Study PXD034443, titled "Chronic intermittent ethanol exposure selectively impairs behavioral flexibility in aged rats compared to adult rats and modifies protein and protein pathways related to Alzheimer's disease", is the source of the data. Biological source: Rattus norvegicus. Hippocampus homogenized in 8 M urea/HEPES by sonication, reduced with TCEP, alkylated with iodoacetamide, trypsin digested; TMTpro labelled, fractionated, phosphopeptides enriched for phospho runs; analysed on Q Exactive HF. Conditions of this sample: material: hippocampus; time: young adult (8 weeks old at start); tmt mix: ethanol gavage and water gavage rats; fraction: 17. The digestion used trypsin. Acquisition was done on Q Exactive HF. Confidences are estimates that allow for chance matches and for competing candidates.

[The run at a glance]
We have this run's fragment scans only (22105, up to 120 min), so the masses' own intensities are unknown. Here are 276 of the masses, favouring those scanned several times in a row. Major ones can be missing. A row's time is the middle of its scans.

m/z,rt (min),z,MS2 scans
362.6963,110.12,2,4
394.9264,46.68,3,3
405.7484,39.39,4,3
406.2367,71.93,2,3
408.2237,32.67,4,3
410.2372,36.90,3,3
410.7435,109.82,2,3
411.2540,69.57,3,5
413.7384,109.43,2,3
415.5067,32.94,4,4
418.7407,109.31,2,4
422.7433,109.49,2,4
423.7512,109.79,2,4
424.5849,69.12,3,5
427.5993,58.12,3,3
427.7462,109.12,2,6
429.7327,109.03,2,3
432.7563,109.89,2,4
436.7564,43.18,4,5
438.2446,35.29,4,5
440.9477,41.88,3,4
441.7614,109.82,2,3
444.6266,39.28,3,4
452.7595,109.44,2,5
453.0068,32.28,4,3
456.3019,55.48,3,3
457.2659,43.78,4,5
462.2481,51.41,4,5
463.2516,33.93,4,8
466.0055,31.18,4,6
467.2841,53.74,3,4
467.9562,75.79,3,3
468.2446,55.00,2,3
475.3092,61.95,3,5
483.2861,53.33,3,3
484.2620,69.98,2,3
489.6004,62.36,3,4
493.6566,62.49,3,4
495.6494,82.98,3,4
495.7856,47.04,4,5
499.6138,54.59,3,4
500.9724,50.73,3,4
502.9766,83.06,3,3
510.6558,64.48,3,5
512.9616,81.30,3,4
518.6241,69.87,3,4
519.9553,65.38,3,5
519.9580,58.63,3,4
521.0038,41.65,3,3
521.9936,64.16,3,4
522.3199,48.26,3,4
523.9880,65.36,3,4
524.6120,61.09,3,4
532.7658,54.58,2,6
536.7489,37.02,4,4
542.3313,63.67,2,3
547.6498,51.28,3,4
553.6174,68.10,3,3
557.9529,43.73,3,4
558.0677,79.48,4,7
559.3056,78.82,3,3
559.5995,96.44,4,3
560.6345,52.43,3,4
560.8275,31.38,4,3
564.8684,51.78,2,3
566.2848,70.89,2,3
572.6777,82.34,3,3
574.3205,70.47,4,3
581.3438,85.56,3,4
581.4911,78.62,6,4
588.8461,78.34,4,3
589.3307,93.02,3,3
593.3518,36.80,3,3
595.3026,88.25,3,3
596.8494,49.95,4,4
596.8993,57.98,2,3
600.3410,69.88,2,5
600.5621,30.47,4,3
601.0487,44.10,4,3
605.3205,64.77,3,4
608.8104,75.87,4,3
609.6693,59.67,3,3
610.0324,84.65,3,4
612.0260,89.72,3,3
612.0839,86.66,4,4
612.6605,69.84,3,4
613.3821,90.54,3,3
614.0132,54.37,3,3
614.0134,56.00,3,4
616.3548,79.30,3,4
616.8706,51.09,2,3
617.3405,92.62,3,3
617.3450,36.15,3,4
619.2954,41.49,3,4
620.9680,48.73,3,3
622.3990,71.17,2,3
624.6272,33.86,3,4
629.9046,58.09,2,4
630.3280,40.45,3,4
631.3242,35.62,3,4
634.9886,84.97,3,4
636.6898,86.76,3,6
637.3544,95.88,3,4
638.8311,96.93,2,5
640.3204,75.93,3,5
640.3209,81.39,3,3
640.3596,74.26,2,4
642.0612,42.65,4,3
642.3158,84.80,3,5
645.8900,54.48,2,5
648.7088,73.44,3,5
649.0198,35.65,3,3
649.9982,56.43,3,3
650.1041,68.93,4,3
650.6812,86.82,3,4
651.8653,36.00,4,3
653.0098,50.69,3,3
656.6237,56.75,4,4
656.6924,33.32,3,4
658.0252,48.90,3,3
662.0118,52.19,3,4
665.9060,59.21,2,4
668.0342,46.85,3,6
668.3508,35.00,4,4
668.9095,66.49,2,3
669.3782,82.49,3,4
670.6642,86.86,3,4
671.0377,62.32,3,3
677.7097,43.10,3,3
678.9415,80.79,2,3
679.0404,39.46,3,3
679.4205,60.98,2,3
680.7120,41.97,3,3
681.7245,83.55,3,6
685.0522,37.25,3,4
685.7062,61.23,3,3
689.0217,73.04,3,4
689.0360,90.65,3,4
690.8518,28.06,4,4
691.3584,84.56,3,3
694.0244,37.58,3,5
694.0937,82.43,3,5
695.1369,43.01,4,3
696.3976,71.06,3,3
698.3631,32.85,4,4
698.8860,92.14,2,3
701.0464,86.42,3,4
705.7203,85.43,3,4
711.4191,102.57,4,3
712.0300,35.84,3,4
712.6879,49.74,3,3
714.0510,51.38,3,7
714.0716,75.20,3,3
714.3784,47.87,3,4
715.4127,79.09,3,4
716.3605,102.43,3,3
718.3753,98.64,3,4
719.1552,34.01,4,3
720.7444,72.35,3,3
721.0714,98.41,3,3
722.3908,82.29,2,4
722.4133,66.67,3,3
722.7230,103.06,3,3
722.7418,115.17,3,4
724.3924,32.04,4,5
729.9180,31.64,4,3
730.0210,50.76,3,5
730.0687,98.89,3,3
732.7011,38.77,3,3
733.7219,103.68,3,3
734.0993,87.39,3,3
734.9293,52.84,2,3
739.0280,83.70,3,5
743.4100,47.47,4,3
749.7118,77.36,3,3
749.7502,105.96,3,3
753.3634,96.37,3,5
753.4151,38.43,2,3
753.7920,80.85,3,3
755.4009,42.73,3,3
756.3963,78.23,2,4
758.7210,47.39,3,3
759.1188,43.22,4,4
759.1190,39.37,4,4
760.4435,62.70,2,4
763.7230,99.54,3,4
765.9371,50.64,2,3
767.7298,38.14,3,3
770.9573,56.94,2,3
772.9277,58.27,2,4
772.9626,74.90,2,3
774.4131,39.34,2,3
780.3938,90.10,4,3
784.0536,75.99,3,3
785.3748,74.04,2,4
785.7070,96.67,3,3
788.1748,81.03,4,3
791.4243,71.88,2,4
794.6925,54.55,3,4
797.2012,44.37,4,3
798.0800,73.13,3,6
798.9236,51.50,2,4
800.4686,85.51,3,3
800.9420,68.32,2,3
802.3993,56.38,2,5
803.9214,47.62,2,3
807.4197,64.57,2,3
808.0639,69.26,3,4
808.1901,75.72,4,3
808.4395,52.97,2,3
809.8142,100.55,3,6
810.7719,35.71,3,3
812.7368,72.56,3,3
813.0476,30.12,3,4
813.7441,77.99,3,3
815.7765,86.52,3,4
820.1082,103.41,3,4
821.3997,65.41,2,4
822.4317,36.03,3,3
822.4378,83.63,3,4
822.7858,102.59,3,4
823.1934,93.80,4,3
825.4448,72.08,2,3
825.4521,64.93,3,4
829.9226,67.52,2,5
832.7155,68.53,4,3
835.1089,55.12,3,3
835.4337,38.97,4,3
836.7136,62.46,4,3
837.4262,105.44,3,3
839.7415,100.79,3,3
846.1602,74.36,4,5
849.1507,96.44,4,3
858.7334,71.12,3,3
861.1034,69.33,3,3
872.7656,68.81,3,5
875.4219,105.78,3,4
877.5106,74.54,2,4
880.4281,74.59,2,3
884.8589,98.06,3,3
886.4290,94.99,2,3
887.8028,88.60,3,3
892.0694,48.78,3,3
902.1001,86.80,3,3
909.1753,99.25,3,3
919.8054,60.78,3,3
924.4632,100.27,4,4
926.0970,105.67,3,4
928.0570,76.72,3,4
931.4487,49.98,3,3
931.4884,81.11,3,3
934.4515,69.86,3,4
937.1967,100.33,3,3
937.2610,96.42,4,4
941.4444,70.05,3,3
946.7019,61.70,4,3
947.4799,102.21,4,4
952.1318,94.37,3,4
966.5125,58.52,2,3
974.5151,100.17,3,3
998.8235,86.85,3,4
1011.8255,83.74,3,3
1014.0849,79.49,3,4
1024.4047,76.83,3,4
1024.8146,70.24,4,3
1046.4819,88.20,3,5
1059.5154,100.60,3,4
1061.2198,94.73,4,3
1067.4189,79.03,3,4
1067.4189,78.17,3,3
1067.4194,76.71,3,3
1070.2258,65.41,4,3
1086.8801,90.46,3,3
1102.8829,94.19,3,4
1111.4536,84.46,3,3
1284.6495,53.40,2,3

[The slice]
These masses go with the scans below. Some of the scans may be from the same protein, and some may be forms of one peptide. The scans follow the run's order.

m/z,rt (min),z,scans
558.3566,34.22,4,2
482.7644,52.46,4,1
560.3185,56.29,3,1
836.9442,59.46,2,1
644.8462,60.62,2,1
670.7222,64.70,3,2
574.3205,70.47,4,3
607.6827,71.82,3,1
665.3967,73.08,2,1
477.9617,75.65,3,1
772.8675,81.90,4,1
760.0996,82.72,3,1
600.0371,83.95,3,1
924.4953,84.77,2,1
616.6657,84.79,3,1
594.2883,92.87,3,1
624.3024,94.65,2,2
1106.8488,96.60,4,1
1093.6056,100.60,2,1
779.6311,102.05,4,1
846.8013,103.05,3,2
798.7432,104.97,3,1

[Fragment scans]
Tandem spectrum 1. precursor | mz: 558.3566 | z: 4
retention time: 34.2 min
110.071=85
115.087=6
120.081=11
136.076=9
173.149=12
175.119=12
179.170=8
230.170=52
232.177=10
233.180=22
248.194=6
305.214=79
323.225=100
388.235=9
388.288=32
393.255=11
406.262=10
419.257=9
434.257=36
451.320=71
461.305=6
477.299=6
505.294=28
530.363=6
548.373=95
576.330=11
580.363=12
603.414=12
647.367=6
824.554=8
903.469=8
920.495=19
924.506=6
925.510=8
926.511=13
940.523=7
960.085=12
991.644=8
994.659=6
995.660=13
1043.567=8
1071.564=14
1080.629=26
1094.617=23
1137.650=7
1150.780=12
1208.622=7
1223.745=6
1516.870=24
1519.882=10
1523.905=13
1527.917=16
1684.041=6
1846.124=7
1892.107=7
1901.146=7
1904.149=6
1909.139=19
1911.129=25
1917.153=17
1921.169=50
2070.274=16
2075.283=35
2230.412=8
Identified fragments: 451.320 = y1 +K(tmtpro) | 548.373 = y2 +P | 1150.780 = y5 +GLK(tmtpro) | 419.257 = b1 +(tmtpro)-N | 1080.629 = b4 +K(tmtpro)ND | 1137.650 = b5 +G | 530.363 = y2-H2O | 2230.412 = parent | 305.214 = whole tag
Likeliest peptide: (tmtpro)-NK(tmtpro)NDGLK(tmtpro)PK(tmtpro) (prob. 0.99)
Protein: Activity-dependent neuroprotector homeobox protein (Adnp, Q9JKL8)

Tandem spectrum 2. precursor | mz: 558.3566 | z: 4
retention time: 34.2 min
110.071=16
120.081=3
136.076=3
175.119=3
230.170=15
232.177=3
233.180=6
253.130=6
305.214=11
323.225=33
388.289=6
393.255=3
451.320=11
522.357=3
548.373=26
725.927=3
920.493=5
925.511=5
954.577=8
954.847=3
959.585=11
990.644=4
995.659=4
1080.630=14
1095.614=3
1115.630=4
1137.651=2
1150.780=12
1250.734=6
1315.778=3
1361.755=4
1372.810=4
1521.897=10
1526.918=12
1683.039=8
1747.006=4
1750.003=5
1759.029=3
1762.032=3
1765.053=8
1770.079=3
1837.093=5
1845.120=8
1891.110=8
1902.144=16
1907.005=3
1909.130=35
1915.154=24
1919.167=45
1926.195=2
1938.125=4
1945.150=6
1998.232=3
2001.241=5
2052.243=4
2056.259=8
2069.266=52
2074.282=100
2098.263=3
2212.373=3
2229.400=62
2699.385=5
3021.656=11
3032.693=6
The same precursor as scan 1 and at about the same time. The peaks in common include scan 1's b4, b5, y1, y2 and y5.
Identified fragments: 451.320 = y1 +K(tmtpro) | 548.373 = y2 +P | 1150.780 = y5 +GLK(tmtpro) | 1080.630 = b4 | 1137.651 = b5 +G | 1250.734 = b6 +L | 1683.039 = b7 +K(tmtpro) | 305.214 = whole tag
Likeliest peptide: (tmtpro)-NK(tmtpro)NDGLK(tmtpro)PK(tmtpro) (prob. 0.90)
Protein: Activity-dependent neuroprotector homeobox protein (Adnp, Q9JKL8)

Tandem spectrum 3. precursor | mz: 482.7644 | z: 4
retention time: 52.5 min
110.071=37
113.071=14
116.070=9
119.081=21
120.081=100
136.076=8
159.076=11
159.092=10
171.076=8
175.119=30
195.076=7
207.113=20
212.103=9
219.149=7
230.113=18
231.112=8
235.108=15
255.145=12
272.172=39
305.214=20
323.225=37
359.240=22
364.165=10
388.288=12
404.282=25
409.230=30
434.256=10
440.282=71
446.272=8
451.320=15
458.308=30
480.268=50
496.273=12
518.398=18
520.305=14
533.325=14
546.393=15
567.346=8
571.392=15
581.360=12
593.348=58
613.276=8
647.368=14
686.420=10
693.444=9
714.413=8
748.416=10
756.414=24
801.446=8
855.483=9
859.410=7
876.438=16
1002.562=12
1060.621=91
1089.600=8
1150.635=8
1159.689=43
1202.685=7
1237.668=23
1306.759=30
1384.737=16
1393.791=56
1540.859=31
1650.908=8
Identified fragments: 175.119 = y1 +R | 272.172 = y2 +P | 409.230 = y3 +H | 480.268 = y4 +A | 593.348 = y5 +L | 756.414 = y6 +Y | 855.483 = y7 +V | 255.145 = y2-NH3 | 110.071 = H immonium | 120.081 = F immonium | 136.076 = Y immonium | 305.214 = whole tag
Likeliest peptide: (tmtpro)-ASTQFSFVYLAHPR (prob. 0.99)
Protein: Dmx-like 2 (Dmxl2, A0A8I5ZMW1)

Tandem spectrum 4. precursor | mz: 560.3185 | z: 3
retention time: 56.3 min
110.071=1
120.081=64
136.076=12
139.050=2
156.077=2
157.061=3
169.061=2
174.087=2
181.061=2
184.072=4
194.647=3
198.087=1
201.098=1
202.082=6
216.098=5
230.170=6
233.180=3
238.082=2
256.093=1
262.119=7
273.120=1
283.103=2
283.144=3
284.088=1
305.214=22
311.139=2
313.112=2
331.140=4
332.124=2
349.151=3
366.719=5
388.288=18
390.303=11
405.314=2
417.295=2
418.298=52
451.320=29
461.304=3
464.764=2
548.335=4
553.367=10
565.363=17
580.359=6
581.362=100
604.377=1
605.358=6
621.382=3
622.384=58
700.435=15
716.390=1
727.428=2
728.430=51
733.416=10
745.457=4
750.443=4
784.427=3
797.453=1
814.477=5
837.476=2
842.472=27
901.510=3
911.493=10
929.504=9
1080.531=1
Identified fragments: 451.320 = y1 +K(tmtpro) | 565.363 = y2 +N | 622.384 = y3 +G | 750.443 = y4 +Q | 837.476 = y5 +S | 418.298 = b1 +(tmtpro)-L | 581.362 = b2 +Y | 728.430 = b3 +F | 842.472 = b4 +N | 929.504 = b5 +S | 548.335 = y2-NH3 | 604.377 = y3-H2O | 605.358 = y3-NH3 | 733.416 = y4-NH3 | 911.493 = b5-H2O | 390.303 = a1 | 553.367 = a2 | 700.435 = a3 | 814.477 = a4 | 901.510 = a5 | 174.087 = internal-NS-CO | 184.072 = internal-NS-H2O | 198.087 = internal-SQ-H2O | 202.082 = internal-NS | 216.098 = internal-SQ | 262.119 = internal-FN | 273.120 = internal-SQG | 283.144 = internal-YF-CO | 311.139 = internal-YF | 331.140 = internal-FNS-H2O | 349.151 = internal-FNS | 120.081 = F immonium | 136.076 = Y immonium | 305.214 = whole tag
Likeliest peptide: (tmtpro)-LYFNSQGNK(tmtpro) (prob. 0.99)
Protein: Dmx-like 2 (Dmxl2, A0A8I5ZMW1)

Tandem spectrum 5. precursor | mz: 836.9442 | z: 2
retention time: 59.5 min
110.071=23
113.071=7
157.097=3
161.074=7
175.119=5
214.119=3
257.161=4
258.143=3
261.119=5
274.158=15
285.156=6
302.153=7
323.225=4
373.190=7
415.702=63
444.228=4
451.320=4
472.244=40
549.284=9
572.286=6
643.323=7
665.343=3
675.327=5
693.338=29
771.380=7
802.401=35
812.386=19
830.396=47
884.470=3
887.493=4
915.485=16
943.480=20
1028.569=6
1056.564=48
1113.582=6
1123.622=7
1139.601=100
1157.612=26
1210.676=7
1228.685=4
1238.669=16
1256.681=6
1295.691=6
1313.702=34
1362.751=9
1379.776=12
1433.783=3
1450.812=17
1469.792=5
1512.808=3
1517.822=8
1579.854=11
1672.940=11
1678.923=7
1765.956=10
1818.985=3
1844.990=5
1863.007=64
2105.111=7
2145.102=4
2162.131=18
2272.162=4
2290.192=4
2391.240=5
Identified fragments: 261.119 = y3 +GAN | 549.284 = b2 +(tmtpro)-ED | 693.338 = b4 +GS | 830.396 = b5 +H | 943.480 = b6 +I | 1056.564 = b7 +L | 1157.612 = b8 +T | 1256.681 = b9 +V | 1313.702 = b10 +G | 1469.792 = b12 +VG | 675.327 = b4-H2O | 812.386 = b5-H2O | 1139.601 = b8-H2O | 1238.669 = b9-H2O | 1295.691 = b10-H2O | 665.343 = a4 | 802.401 = a5 | 915.485 = a6 | 1028.569 = a7 | 1228.685 = a9 | 157.097 = internal-VG | 214.119 = internal-GVG | 258.143 = internal-TVG | 285.156 = internal-GVGA | 110.071 = H immonium
Likeliest peptide: (tmtpro)-EDGSHILTVGVGAN (prob. 0.99)
Protein: Dmx-like 2 (Dmxl2, A0A8I5ZMW1)

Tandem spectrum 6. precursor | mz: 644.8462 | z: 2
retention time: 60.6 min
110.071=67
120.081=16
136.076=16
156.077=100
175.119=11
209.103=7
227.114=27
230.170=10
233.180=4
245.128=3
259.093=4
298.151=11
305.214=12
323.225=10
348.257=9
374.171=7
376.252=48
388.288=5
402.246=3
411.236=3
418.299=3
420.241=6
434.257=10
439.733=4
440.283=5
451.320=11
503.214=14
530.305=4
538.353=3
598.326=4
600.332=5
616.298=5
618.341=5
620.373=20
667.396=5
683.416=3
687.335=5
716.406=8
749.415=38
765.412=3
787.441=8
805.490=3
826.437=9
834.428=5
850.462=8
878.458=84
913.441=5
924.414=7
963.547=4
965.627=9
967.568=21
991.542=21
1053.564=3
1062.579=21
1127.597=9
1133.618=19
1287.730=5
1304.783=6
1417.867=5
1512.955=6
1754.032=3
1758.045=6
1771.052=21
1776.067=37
Identified fragments: 156.077 = y1 +H | 227.114 = y2 +A | 298.151 = y3 +A | 411.236 = y4 +I | 913.441 = y8 | 376.252 = b1 +(tmtpro)-A | 620.373 = b3 +PF | 749.415 = b4 +E | 878.458 = b5 +E | 991.542 = b6 +I | 1062.579 = b7 +A | 1133.618 = b8 +A | 209.103 = y2-H2O | 348.257 = a1 | 850.462 = a5 | 963.547 = a6 | 245.128 = internal-PF | 259.093 = internal-EE | 374.171 = internal-PFE | 503.214 = internal-PFEE | 616.298 = internal-PFEEI | 687.335 = internal-PFEEIA | 110.071 = H immonium | 120.081 = F immonium | 305.214 = whole tag
Likeliest peptide: (tmtpro)-APFEEIAAH (prob. 0.99)
Protein: EFR3 homolog B (Efr3b, A0A8I5ZM57)

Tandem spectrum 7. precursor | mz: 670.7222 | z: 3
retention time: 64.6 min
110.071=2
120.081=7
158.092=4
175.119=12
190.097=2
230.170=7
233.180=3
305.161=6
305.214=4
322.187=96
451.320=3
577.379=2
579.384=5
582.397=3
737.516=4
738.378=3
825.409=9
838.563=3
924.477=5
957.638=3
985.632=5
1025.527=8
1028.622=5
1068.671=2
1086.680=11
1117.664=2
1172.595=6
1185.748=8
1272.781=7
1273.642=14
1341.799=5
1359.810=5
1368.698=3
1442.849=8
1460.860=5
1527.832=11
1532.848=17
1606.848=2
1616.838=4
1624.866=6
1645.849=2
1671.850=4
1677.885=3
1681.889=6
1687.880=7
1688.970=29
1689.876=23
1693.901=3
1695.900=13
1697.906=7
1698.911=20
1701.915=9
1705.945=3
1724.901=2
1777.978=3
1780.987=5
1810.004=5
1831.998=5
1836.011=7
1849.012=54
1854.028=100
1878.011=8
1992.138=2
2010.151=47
Identified fragments: 175.119 = y1 +R | 322.187 = y2 +F | 738.378 = y6 | 825.409 = y7 +S | 924.477 = y8 +V | 1025.527 = y9 +T | 1172.595 = y10 +F | 1273.642 = y11 +T | 737.516 = b1 +(tmtpro)-K(tmtpro) | 838.563 = b2 +T | 985.632 = b3 +F | 1086.680 = b4 +T | 1185.748 = b5 +V | 1272.781 = b6 +S | 1359.810 = b7 +S | 1460.860 = b8 +T | 1688.970 = b10 +LD | 158.092 = y1-NH3 | 305.161 = y2-NH3 | 1068.671 = b4-H2O | 1341.799 = b7-H2O | 1442.849 = b8-H2O | 957.638 = a3 | 2010.151 = parent | 120.081 = F immonium | 305.214 = whole tag
Likeliest peptide: (tmtpro)-K(tmtpro)TFTVSSTLDFR (prob. 0.99)
Protein: Cell adhesion molecule 2 (Cadm2, Q1WIM2)

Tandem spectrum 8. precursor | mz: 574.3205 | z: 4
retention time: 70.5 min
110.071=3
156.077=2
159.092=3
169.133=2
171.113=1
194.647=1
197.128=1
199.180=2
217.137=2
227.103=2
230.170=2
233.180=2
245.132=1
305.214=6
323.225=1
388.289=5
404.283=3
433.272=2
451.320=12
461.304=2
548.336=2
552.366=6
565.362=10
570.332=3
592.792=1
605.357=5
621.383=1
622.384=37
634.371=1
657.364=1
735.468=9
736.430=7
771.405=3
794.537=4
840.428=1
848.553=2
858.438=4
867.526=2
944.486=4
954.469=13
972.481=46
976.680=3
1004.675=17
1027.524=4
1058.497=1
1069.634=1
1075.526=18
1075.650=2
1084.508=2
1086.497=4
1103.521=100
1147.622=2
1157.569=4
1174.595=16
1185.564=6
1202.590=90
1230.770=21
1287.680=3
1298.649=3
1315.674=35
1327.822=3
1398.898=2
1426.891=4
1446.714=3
Identified fragments: 451.320 = y1 +K(tmtpro) | 565.362 = y2 +N | 622.384 = y3 +G | 735.468 = y4 +I | 848.553 = y5 +L | 433.272 = b1 +(tmtpro)-Q | 570.332 = b2 +H | 657.364 = b3 +S | 771.405 = b4 +N | 858.438 = b5 +S | 972.481 = b6 +N | 1103.521 = b7 +M | 1202.590 = b8 +V | 1315.674 = b9 +I | 1446.714 = b10 +M | 548.336 = y2-NH3 | 605.357 = y3-NH3 | 1075.650 = y7-NH3 | 840.428 = b5-H2O | 954.469 = b6-H2O | 1086.497 = b7-NH3 | 1185.564 = b8-NH3 | 592.792 = b8-H2O 2+ | 1298.649 = b9-NH3 | 944.486 = a6 | 1075.526 = a7 | 1174.595 = a8 | 1287.680 = a9 | 171.113 = internal-IG | 217.137 = internal-IM-CO | 245.132 = internal-IM | 110.071 = H immonium | 305.214 = whole tag
Likeliest peptide: (tmtpro)-QHSNSNMVIMLIGNK(tmtpro) (prob. 0.99)
Protein: Ras-related protein Rab-2A (Rab2a, P05712)

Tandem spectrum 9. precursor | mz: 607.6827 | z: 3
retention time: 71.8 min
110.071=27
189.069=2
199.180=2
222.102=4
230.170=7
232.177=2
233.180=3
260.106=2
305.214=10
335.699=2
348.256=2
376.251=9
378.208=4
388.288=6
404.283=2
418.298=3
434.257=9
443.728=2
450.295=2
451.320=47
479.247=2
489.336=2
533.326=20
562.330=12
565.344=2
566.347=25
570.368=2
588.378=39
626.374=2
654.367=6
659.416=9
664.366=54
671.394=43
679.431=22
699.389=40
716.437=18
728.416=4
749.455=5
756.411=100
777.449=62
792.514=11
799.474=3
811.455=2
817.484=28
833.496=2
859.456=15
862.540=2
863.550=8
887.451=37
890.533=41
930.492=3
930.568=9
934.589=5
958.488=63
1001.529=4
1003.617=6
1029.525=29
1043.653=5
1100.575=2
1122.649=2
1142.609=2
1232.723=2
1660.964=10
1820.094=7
Identified fragments: 451.320 = y1 +K(tmtpro) | 566.347 = y2 +D | 679.431 = y3 +L | 792.514 = y4 +L | 863.550 = y5 +A | 934.589 = y6 +A | 1122.649 = y8 +GM | 376.251 = b1 +(tmtpro)-A | 562.330 = b2 +W | 699.389 = b3 +H | 756.411 = b4 +G | 887.451 = b5 +M | 958.488 = b6 +A | 1029.525 = b7 +A | 1142.609 = b8 +L | 348.256 = a1 | 671.394 = a3 | 728.416 = a4 | 859.456 = a5 | 930.492 = a6 | 1001.529 = a7 | 189.069 = internal-GM | 260.106 = internal-GMA | 110.071 = H immonium | 305.214 = whole tag
Likeliest peptide: (tmtpro)-AWHGMAALLDK(tmtpro) (prob. 0.99)
Protein: Kelch-like protein 22 (Klhl22, D3ZZC3)
Another precursor seems to contribute: (tmtpro)-EVMILITGAHK(tmtpro), 3+, precursor 607.37. Ions: 533.326 = b2 | 588.378 = y2 | 659.416 = y3 | 664.366 = b3 | 716.437 = y4 | 777.449 = b4 | 817.484 = y5 | 890.533 = b5 | 930.568 = y6 | 1003.617 = b6 | 1043.653 = y7 | 1232.723 = b9

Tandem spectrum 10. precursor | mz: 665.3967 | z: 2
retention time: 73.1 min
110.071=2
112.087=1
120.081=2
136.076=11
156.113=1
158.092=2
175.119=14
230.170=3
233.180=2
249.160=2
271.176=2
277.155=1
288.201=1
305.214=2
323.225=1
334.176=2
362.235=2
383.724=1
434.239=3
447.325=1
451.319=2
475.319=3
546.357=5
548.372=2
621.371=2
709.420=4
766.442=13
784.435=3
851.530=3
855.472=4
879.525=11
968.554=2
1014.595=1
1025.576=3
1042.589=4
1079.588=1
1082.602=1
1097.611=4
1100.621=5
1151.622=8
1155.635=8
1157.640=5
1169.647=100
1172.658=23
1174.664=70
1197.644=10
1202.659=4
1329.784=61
Identified fragments: 175.119 = y1 +R | 288.201 = y2 +L | 621.371 = y5 +GLY | 784.435 = y6 +Y | 855.472 = y7 +A | 968.554 = y8 +L | 362.235 = b1 +(tmtpro)-G | 475.319 = b2 +L | 546.357 = b3 +A | 709.420 = b4 +Y | 766.442 = b5 +G | 879.525 = b6 +L | 1042.589 = b7 +Y | 158.092 = y1-NH3 | 271.176 = y2-NH3 | 434.239 = y3-NH3 | 447.325 = a2 | 851.530 = a6 | 1014.595 = a7 | 1329.784 = parent | 334.176 = internal-YGL | 112.087 = R-NH3 immonium | 136.076 = Y immonium | 305.214 = whole tag
Likeliest peptide: (tmtpro)-GLAYGLYLR (prob. 0.99)
Protein: PITH domain-containing protein 1 (Pithd1, A0A8I6AJ04)

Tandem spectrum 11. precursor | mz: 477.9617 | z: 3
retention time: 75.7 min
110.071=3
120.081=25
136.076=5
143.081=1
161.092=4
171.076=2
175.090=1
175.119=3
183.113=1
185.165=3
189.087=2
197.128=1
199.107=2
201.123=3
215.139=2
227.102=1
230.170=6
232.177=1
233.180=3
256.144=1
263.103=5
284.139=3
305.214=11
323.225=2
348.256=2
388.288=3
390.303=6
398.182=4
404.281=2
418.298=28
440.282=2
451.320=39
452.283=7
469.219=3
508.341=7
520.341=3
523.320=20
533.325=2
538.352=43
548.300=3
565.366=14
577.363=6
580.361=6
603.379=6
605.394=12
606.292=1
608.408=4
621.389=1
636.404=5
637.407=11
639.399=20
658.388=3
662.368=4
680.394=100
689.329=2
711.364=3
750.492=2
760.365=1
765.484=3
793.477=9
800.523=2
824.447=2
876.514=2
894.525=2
Identified fragments: 451.320 = y1 +K(tmtpro) | 538.352 = y2 +S | 639.399 = y3 +T | 418.298 = b1 +(tmtpro)-I | 565.366 = b2 +F | 680.394 = b3 +D | 793.477 = b4 +I | 894.525 = b5 +T | 520.341 = y2-H2O | 621.389 = y3-H2O | 876.514 = b5-H2O | 390.303 = a1 | 765.484 = a4 | 161.092 = internal-TS-CO | 171.076 = internal-TS-H2O | 189.087 = internal-TS | 197.128 = internal-IT-H2O | 215.139 = internal-IT | 263.103 = internal-FD | 120.081 = F immonium | 305.214 = whole tag
Likeliest peptide: (tmtpro)-IFDITSK(tmtpro) (prob. 0.99)
Protein: Vacuolar protein sorting-associated protein 41 homolog (Vps41, A0A8I5ZWM9)

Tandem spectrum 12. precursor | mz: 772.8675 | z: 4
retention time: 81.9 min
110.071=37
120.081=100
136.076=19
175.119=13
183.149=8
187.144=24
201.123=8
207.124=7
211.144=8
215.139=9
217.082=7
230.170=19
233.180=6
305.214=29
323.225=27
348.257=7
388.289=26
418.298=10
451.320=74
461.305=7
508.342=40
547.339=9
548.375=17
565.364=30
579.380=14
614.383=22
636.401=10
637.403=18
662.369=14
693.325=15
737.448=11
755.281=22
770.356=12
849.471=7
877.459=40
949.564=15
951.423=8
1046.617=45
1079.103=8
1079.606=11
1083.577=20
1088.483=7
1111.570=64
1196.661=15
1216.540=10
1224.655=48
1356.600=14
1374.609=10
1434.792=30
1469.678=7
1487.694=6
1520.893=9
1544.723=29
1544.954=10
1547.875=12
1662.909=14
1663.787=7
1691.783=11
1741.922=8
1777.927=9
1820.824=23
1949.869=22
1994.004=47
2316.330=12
Identified fragments: 451.320 = y1 +K(tmtpro) | 614.383 = y2 +Y | 951.423 = b6 | 1088.483 = b7 +H | 1216.540 = b8 +Q | 1374.609 = b10 +GT | 1487.694 = b11 +L | 1544.723 = b12 +G | 1691.783 = b13 +F | 1820.824 = b14 +E | 1949.869 = b15 +E | 1356.600 = b10-H2O | 1469.678 = b11-H2O | 1663.787 = a13 | 110.071 = H immonium | 120.081 = F immonium | 136.076 = Y immonium | 305.214 = whole tag
Likeliest peptide: (tmtpro)-EADTDDHQGTLGFEEFC(cam)AFYK(tmtpro) (prob. 0.99)
Protein: Phosphoinositide phospholipase C (Plch2, A0A8I6GLE1)

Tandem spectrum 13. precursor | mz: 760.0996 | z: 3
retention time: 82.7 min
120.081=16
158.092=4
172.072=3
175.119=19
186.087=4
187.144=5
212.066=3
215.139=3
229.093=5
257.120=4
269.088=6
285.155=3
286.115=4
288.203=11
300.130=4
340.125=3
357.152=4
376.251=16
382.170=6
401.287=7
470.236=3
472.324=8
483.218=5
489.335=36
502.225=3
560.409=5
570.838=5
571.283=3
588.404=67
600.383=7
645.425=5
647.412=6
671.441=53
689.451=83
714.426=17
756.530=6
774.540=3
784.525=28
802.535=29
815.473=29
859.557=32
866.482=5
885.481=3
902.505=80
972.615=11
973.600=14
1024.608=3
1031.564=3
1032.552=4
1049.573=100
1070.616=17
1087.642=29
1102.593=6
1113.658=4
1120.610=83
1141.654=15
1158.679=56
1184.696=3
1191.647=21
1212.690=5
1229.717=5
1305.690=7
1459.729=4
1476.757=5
Identified fragments: 175.119 = y1 +R | 288.203 = y2 +I | 401.287 = y3 +I | 472.324 = y4 +A | 600.383 = y5 +Q | 714.426 = y6 +N | 815.473 = y7 +T | 902.505 = y8 +S | 1049.573 = y9 +F | 1120.610 = y10 +A | 1191.647 = y11 +A | 1305.690 = y12 +N | 1476.757 = y14 +GN | 376.251 = b1 +(tmtpro)-A | 489.335 = b2 +L | 588.404 = b3 +V | 689.451 = b4 +T | 802.535 = b5 +L | 859.557 = b6 +G | 973.600 = b7 +N | 1087.642 = b8 +N | 1158.679 = b9 +A | 1229.717 = b10 +A | 158.092 = y1-NH3 | 885.481 = y8-NH3 | 1031.564 = y9-H2O | 1032.552 = y9-NH3 | 1102.593 = y10-H2O | 1459.729 = y14-NH3 | 671.441 = b4-H2O | 784.525 = b5-H2O | 1070.616 = b8-NH3 | 1141.654 = b9-NH3 | 1212.690 = b10-NH3 | 560.409 = a3 | 774.540 = a5 | 172.072 = internal-GN | 186.087 = internal-NA | 187.144 = internal-TL-CO | 215.139 = internal-TL | 229.093 = internal-NN | 285.155 = internal-LGN | 286.115 = internal-GNN | 300.130 = internal-NNA | 357.152 = internal-GNNA | 120.081 = F immonium
Likeliest peptide: (tmtpro)-ALVTLGNNAAFSTNQAIIR (prob. 0.99)
Protein: Armadillo repeat-containing protein 10 (Armc10, B1WBW4)

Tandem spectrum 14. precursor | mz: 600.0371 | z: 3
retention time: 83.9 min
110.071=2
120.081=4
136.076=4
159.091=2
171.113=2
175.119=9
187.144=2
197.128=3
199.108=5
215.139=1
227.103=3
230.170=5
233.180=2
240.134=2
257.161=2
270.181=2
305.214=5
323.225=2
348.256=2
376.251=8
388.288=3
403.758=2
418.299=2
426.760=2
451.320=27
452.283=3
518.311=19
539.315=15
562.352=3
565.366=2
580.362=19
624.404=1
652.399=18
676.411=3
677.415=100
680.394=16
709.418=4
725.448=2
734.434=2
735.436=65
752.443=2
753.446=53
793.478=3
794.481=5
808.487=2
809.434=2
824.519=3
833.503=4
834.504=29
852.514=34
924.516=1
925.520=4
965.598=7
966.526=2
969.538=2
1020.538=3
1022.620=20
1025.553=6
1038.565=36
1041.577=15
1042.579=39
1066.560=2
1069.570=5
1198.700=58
Identified fragments: 451.320 = y1 +K(tmtpro) | 580.362 = y2 +E | 677.415 = y3 +P | 833.503 = y5 +GV | 376.251 = b1 +(tmtpro)-A | 539.315 = b2 +Y | 652.399 = b3 +L | 753.446 = b4 +T | 852.514 = b5 +V | 965.598 = b6 +L | 1022.620 = b7 +G | 562.352 = y2-H2O | 735.436 = b4-H2O | 834.504 = b5-H2O | 348.256 = a1 | 624.404 = a3 | 725.448 = a4 | 824.519 = a5 | 171.113 = internal-LG | 187.144 = internal-LT-CO | 197.128 = internal-VP | 199.108 = internal-PE-CO | 215.139 = internal-LT | 227.103 = internal-PE | 270.181 = internal-VLG | 136.076 = Y immonium | 305.214 = whole tag
Likeliest peptide: (tmtpro)-AYLTVLGVPEK(tmtpro) (prob. 0.99)
Protein: Cell adhesion molecule 2 (Cadm2, Q1WIM2)

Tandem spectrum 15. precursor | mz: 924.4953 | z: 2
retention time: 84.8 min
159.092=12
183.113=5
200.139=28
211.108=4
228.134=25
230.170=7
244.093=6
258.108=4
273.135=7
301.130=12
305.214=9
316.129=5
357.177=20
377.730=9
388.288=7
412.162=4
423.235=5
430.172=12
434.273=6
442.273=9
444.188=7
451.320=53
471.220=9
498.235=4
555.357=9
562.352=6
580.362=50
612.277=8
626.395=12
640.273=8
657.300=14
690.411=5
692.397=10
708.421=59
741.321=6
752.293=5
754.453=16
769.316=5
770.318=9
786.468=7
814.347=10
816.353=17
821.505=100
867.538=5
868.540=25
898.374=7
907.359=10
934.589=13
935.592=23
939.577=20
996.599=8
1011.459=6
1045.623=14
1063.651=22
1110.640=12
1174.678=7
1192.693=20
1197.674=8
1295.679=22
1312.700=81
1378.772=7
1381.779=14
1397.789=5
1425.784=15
Identified fragments: 451.320 = y1 +K(tmtpro) | 580.362 = y2 +E | 708.421 = y3 +Q | 821.505 = y4 +L | 934.589 = y5 +I | 228.134 = b2 +NL | 357.177 = b3 +E | 471.220 = b4 +N | 657.300 = b5 +W | 562.352 = y2-H2O | 690.411 = y3-H2O | 1045.623 = y6-NH3 | 211.108 = b2-NH3 | 640.273 = b5-NH3 | 769.316 = b6-NH3 | 200.139 = a2 | 244.093 = internal-EN | 258.108 = internal-EQ | 273.135 = internal-NW-CO | 301.130 = internal-NW | 316.129 = internal-WE | 412.162 = internal-ENW-H2O | 430.172 = internal-ENW | 444.188 = internal-WEQ | 159.092 = W immonium | 305.214 = whole tag
Likeliest peptide: NLENWEQILQEK(tmtpro) (prob. 0.99)
Protein: Dmx-like 2 (Dmxl2, A0A8I5ZMW1)

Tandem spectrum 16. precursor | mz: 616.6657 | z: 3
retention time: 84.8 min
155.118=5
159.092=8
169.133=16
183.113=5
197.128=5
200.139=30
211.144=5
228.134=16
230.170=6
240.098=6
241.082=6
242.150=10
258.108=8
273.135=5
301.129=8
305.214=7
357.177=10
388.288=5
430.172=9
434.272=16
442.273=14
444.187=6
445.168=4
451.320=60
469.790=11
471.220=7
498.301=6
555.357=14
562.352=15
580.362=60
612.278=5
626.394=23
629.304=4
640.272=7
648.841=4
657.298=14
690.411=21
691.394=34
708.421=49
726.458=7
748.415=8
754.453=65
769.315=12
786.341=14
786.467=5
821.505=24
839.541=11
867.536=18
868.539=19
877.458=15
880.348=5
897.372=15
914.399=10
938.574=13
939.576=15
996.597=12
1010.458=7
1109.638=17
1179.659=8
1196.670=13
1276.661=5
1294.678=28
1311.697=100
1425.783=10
The same neutral mass as scan 15, at another charge and at about the same time. Recurring here: that scan's b2, b3, b4, b5, y1, y2, y3 and y4.
Identified fragments: 451.320 = y1 +K(tmtpro) | 580.362 = y2 +E | 708.421 = y3 +Q | 821.505 = y4 +L | 228.134 = b2 +NL | 357.177 = b3 +E | 471.220 = b4 +N | 657.298 = b5 +W | 786.341 = b6 +E | 914.399 = b7 +Q | 562.352 = y2-H2O | 690.411 = y3-H2O | 691.394 = y3-NH3 | 640.272 = b5-NH3 | 769.315 = b6-NH3 | 897.372 = b7-NH3 | 1010.458 = b8-NH3 | 200.139 = a2 | 629.304 = a5 | 240.098 = internal-EQ-H2O | 242.150 = internal-QI | 258.108 = internal-EQ | 273.135 = internal-NW-CO | 301.129 = internal-NW | 430.172 = internal-ENW | 444.187 = internal-WEQ | 159.092 = W immonium | 305.214 = whole tag
Likeliest peptide: NLENWEQILQEK(tmtpro) (prob. 0.99)
Protein: Dmx-like 2 (Dmxl2, A0A8I5ZMW1)

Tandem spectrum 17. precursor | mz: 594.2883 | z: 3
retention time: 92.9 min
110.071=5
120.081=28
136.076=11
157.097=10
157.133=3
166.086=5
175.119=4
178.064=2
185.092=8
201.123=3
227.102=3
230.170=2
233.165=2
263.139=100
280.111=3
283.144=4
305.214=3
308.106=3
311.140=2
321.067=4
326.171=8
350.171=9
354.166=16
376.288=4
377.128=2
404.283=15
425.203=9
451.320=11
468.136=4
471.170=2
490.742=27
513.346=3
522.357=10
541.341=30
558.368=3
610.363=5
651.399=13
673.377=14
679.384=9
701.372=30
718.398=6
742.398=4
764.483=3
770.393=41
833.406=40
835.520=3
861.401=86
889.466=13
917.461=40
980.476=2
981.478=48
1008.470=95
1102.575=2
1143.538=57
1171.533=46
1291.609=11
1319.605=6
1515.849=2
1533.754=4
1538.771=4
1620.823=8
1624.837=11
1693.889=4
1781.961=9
Identified fragments: 166.086 = y1 +F | 263.139 = y2 +P | 350.171 = y3 +S | 404.283 = b1 +(tmtpro)-V | 541.341 = b2 +H | 701.372 = b3 +C(cam) | 861.401 = b4 +C(cam) | 1008.470 = b5 +F | 1171.533 = b6 +Y | 376.288 = a1 | 513.346 = a2 | 673.377 = a3 | 833.406 = a4 | 980.476 = a5 | 1143.538 = a6 | 157.097 = internal-SP-CO | 185.092 = internal-SP | 201.123 = internal-IS | 280.111 = internal-C(cam)F-CO | 283.144 = internal-FY-CO | 308.106 = internal-C(cam)F | 311.140 = internal-FY | 321.067 = internal-C(cam)C(cam) | 468.136 = internal-C(cam)C(cam)F | 471.170 = internal-C(cam)FY | 110.071 = H immonium | 120.081 = F immonium | 136.076 = Y immonium | 305.214 = whole tag
Likeliest peptide: (tmtpro)-VHC(cam)C(cam)FYFISPF (prob. 0.99)
Protein: Septin-2 (Septin2, Q91Y81)

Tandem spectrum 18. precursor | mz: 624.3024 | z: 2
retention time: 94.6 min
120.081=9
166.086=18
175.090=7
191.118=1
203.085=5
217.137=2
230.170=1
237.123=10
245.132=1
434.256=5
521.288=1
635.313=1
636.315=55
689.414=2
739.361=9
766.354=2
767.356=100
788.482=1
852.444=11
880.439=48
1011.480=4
Identified fragments: 166.086 = y1 +F | 237.123 = y2 +A | 434.256 = b1 +(tmtpro)-E | 521.288 = b2 +S | 636.315 = b3 +D | 767.356 = b4 +M | 880.439 = b5 +I | 1011.480 = b6 +M | 739.361 = a4 | 852.444 = a5 | 175.090 = internal-MA-CO | 203.085 = internal-MA | 217.137 = internal-MI-CO | 245.132 = internal-MI | 120.081 = F immonium
Likeliest peptide: (tmtpro)-ESDMIMAF (prob. 0.99)
Protein: Dmx-like 2 (Dmxl2, A0A8I5ZMW1)

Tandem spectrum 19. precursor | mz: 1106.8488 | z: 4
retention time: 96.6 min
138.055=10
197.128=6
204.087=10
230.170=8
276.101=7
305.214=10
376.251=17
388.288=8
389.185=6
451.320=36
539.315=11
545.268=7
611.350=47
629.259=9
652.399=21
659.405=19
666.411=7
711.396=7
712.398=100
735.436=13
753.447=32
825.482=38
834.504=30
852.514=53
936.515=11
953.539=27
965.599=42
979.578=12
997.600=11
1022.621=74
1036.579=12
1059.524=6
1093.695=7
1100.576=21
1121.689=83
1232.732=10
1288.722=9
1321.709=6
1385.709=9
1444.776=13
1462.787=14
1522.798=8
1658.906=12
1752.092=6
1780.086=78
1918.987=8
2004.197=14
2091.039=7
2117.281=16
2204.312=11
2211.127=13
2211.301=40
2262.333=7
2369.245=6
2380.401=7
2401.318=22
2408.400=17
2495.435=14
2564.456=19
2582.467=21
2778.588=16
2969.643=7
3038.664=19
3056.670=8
Against scan 14, the neutral mass is about 2626.28 Da heavier. Shared peaks include scan 14's b1, b2, b3, b4, b5, b6, b7 and y1.
Identified fragments: 451.320 = y1 +K(tmtpro) | 611.350 = y2 +C(cam) | 712.398 = y3 +T | 825.482 = y4 +L | 953.539 = y5 +Q | 1100.576 = y6 +M(ox) | 1385.709 = y9 +GDL | 376.251 = b1 +(tmtpro)-A | 539.315 = b2 +Y | 652.399 = b3 +L | 753.447 = b4 +T | 852.514 = b5 +V | 965.599 = b6 +L | 1022.621 = b7 +G | 1121.689 = b8 +V | 1780.086 = b11 +PEK(tmtpro) | 2262.333 = b16 | 936.515 = y5-NH3 | 1036.579 = y6-CH4SO | 1321.709 = y9-CH4SO | 735.436 = b4-H2O | 834.504 = b5-H2O | 1093.695 = a8 | 1752.092 = a11 | 197.128 = internal-VP | 276.101 = internal-M(ox)Q | 389.185 = internal-LM(ox)Q | 629.259 = internal-PVMEGD | 659.405 = internal-PEK(tmtpro) | 997.600 = internal-PEK(tmtpro)PQI | 305.214 = whole tag
Likeliest peptide: (tmtpro)-AYLTVLGVPEK(tmtpro)PQISGFSSPVMEGDLM(ox)QLTC(cam)K(tmtpro) (prob. 0.98)
Protein: Cell adhesion molecule 2 (Cadm2, Q1WIM2)

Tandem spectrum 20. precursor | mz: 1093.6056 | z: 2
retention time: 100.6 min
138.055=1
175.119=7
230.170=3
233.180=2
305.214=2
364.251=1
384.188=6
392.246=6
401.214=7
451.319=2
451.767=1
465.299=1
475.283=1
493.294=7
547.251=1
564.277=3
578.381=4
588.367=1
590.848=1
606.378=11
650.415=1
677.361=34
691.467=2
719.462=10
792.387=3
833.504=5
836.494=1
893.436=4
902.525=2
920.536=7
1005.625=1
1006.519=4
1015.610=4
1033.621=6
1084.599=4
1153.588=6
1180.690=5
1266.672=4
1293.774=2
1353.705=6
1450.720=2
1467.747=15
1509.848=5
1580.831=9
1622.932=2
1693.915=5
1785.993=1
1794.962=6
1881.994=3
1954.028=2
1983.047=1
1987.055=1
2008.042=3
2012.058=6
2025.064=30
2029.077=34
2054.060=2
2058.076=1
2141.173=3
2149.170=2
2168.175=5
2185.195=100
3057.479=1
Identified fragments: 175.119 = y1 +R | 401.214 = y3 +PE | 564.277 = y4 +Y | 677.361 = y5 +L | 792.387 = y6 +D | 893.436 = y7 +T | 1006.519 = y8 +L | 1153.588 = y9 +F | 1266.672 = y10 +L | 1353.705 = y11 +S | 1467.747 = y12 +N | 1580.831 = y13 +I | 1693.915 = y14 +L | 1794.962 = y15 +T | 392.246 = b1 +(tmtpro)-S | 493.294 = b2 +T | 606.378 = b3 +L | 719.462 = b4 +I | 833.504 = b5 +N | 920.536 = b6 +S | 1033.621 = b7 +L | 1180.690 = b8 +F | 1293.774 = b9 +L | 1509.848 = b11 +TD | 1622.932 = b12 +L | 1785.993 = b13 +Y | 384.188 = y3-NH3 | 547.251 = y4-NH3 | 1450.720 = y12-NH3 | 475.283 = b2-H2O | 588.367 = b3-H2O | 902.525 = b6-H2O | 1015.610 = b7-H2O | 364.251 = a1 | 465.299 = a2 | 578.381 = a3 | 691.467 = a4 | 1005.625 = a7 | 1084.599 = parent-H2O 2+ | 305.214 = whole tag
Likeliest peptide: (tmtpro)-STLINSLFLTDLYPER (prob. 0.99)
Protein: Septin-2 (Septin2, Q91Y81)

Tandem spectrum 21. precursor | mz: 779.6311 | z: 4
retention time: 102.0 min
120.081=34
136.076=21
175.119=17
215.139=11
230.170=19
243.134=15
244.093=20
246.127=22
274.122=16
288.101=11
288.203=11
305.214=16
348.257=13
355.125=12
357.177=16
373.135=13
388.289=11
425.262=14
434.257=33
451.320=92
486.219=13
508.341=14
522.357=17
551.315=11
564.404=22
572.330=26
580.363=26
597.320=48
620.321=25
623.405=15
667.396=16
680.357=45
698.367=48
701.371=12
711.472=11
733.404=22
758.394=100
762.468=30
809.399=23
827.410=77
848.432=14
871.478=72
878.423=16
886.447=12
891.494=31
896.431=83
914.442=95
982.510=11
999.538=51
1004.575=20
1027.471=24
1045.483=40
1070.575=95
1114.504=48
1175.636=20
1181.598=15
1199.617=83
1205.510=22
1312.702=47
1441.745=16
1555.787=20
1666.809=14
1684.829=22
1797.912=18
Identified fragments: 175.119 = y1 +R | 288.203 = y2 +L | 425.262 = y3 +H | 572.330 = y4 +F | 701.371 = y5 +E | 758.394 = y6 +G | 871.478 = y7 +L | 999.538 = y8 +Q | 1070.575 = y9 +A | 1199.617 = y10 +E | 1312.702 = y11 +L | 1441.745 = y12 +E | 1555.787 = y13 +N | 1684.829 = y14 +E | 1797.912 = y15 +L | 434.257 = b1 +(tmtpro)-E | 597.320 = b2 +Y | 698.367 = b3 +T | 827.410 = b4 +E | 914.442 = b5 +S | 1045.483 = b6 +M | 1205.510 = b7 +C(cam) | 982.510 = y8-NH3 | 1181.598 = y10-H2O | 1666.809 = y14-H2O | 680.357 = b3-H2O | 809.399 = b4-H2O | 896.431 = b5-H2O | 1027.471 = b6-H2O | 886.447 = a5 | 215.139 = internal-LE-CO | 243.134 = internal-LE | 244.093 = internal-EN | 246.127 = internal-C(cam)L-CO | 274.122 = internal-C(cam)L | 355.125 = internal-ENE-H2O | 357.177 = internal-LEN | 373.135 = internal-ENE | 486.219 = internal-LENE | 120.081 = F immonium | 136.076 = Y immonium | 305.214 = whole tag
Likeliest peptide: (tmtpro)-EYTESMC(cam)LLENELEAQLGEFHLR (prob. 0.99)
Protein: Rho family-interacting cell polarization regulator 1 (Ripor1, Q4FZU8)

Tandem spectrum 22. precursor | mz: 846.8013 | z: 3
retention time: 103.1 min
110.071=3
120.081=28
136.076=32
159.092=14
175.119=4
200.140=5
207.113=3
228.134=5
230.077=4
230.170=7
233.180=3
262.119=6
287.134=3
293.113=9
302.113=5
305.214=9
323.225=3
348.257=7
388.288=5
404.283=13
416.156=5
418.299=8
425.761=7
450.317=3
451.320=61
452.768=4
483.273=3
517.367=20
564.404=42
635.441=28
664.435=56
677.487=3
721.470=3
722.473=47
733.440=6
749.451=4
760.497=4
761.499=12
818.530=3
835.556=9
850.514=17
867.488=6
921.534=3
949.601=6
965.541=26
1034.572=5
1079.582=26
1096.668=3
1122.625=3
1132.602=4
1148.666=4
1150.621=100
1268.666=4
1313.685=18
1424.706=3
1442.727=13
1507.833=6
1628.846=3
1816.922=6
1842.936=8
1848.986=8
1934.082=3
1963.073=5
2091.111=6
Identified fragments: 451.320 = y1 +K(tmtpro) | 564.404 = y2 +L | 635.441 = y3 +A | 722.473 = y4 +S | 835.556 = y5 +L | 949.601 = y6 +N | 1096.668 = y7 +F | 404.283 = b1 +(tmtpro)-V | 517.367 = b2 +L | 664.435 = b3 +F | 850.514 = b4 +W | 965.541 = b5 +D | 1079.582 = b6 +N | 1150.621 = b7 +A | 1313.685 = b8 +Y | 1442.727 = b9 +E | 1816.922 = b12 +FNL | 818.530 = y5-NH3 | 1132.602 = b7-H2O | 1424.706 = b9-H2O | 1122.625 = a7 | 200.140 = internal-NL-CO | 228.134 = internal-NL | 230.077 = internal-DN | 262.119 = internal-FN | 293.113 = internal-YE | 302.113 = internal-WD | 416.156 = internal-WDN | 120.081 = F immonium | 136.076 = Y immonium | 159.092 = W immonium | 305.214 = whole tag
Likeliest peptide: (tmtpro)-VLFWDNAYEFNLSALK(tmtpro) (prob. 0.99)
Protein: Protein arginine methyltransferase 2 (Prmt2, Q6AYB9)

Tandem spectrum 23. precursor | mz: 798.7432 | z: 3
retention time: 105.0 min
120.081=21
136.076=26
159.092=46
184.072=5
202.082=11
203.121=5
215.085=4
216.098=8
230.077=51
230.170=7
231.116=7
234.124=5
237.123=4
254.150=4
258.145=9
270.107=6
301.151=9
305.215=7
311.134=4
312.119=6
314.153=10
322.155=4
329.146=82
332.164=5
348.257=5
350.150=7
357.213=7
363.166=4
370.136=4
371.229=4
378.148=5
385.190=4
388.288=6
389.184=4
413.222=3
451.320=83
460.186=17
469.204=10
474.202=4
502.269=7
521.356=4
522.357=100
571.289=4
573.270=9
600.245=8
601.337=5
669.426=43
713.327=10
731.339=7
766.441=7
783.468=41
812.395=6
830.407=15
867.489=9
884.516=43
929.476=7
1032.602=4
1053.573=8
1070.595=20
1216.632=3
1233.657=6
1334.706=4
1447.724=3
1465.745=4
Identified fragments: 451.320 = y1 +K(tmtpro) | 522.357 = y2 +A | 669.426 = y3 +F | 783.468 = y4 +N | 884.516 = y5 +T | 1070.595 = y6 +W | 1233.657 = y7 +Y | 1334.706 = y8 +T | 1465.745 = y9 +M | 230.077 = b2 +ND | 329.146 = b3 +V | 460.186 = b4 +M | 573.270 = b5 +L | 731.339 = b7 +SA | 830.407 = b8 +V | 929.476 = b9 +V | 766.441 = y4-NH3 | 867.489 = y5-NH3 | 1053.573 = y6-NH3 | 1216.632 = y7-NH3 | 1447.724 = y9-H2O | 311.134 = b3-H2O | 312.119 = b3-NH3 | 713.327 = b7-H2O | 812.395 = b8-H2O | 202.082 = a2 | 301.151 = a3 | 203.121 = internal-VM-CO | 216.098 = internal-TN | 231.116 = internal-VM | 258.145 = internal-SAV | 314.153 = internal-MLS-H2O | 322.155 = internal-YW-CO | 332.164 = internal-MLS | 350.150 = internal-YW | 357.213 = internal-SAVV | 363.166 = internal-TNF | 371.229 = internal-LSAV | 120.081 = F immonium | 136.076 = Y immonium | 159.092 = W immonium | 305.215 = whole tag
Likeliest peptide: NDVMLSAVVMTYWTNFAK(tmtpro) (prob. 0.99)
Protein: Neuroligin-2 (Nlgn2, Q62888) (or a close relative)

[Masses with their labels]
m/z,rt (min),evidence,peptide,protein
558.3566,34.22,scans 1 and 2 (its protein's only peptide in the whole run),(tmtpro)-NK(tmtpro)NDGLK(tmtpro)PK(tmtpro),Adnp (rests on one peptide)
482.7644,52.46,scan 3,(tmtpro)-ASTQFSFVYLAHPR,Dmxl2
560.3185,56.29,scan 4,(tmtpro)-LYFNSQGNK(tmtpro),Dmxl2
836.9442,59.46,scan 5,(tmtpro)-EDGSHILTVGVGAN,Dmxl2
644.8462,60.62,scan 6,(tmtpro)-APFEEIAAH,Efr3b
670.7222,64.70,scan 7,(tmtpro)-K(tmtpro)TFTVSSTLDFR,Cadm2
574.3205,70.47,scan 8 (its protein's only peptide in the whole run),(tmtpro)-QHSNSNMVIMLIGNK(tmtpro),Rab2a (rests on one peptide)
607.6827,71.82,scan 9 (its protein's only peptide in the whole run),(tmtpro)-AWHGMAALLDK(tmtpro),Klhl22 (rests on one peptide)
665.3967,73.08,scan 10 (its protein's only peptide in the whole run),(tmtpro)-GLAYGLYLR,Pithd1 (rests on one peptide)
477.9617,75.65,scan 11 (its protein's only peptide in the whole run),(tmtpro)-IFDITSK(tmtpro),Vps41 (rests on one peptide)
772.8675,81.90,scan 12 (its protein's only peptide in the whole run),(tmtpro)-EADTDDHQGTLGFEEFC(cam)AFYK(tmtpro),Plch2 (rests on one peptide)
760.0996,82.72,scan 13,(tmtpro)-ALVTLGNNAAFSTNQAIIR,Armc10
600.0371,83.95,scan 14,(tmtpro)-AYLTVLGVPEK(tmtpro),Cadm2
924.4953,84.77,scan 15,NLENWEQILQEK(tmtpro),Dmxl2
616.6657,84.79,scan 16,NLENWEQILQEK(tmtpro),Dmxl2
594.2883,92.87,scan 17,(tmtpro)-VHC(cam)C(cam)FYFISPF,Septin2
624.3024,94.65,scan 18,(tmtpro)-ESDMIMAF,Dmxl2
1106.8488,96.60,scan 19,(tmtpro)-AYLTVLGVPEK(tmtpro)PQISGFSSPVMEGDLM(ox)QLTC(cam)K(tmtpro),Cadm2
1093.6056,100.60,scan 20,(tmtpro)-STLINSLFLTDLYPER,Septin2
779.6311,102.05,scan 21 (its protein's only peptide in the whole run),(tmtpro)-EYTESMC(cam)LLENELEAQLGEFHLR,Ripor1 (rests on one peptide)
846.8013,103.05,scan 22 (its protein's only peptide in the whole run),(tmtpro)-VLFWDNAYEFNLSALK(tmtpro),Prmt2 (rests on one peptide)
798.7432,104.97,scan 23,NDVMLSAVVMTYWTNFAK(tmtpro),Nlgn2 (or a close relative)

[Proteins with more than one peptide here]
- Scans 3, 4, 5, 15, 16 and 18: 5 peptides of Dmx-like 2 (Dmxl2, A0A8I5ZMW1). These scans cover residues 220-233, 1179-1192, 2548-2559, 2658-2665 and 2811-2819 of its 3035 residues.
- Scans 7, 14 and 19: 3 peptides of Cell adhesion molecule 2 (Cadm2, Q1WIM2). These scans cover residues 116-147 and 180-191 of its 435 residues.
- Scans 17 and 20: 2 peptides of Septin-2 (Septin2, Q91Y81). These scans cover residues 51-66 and 146-156 of its 361 residues.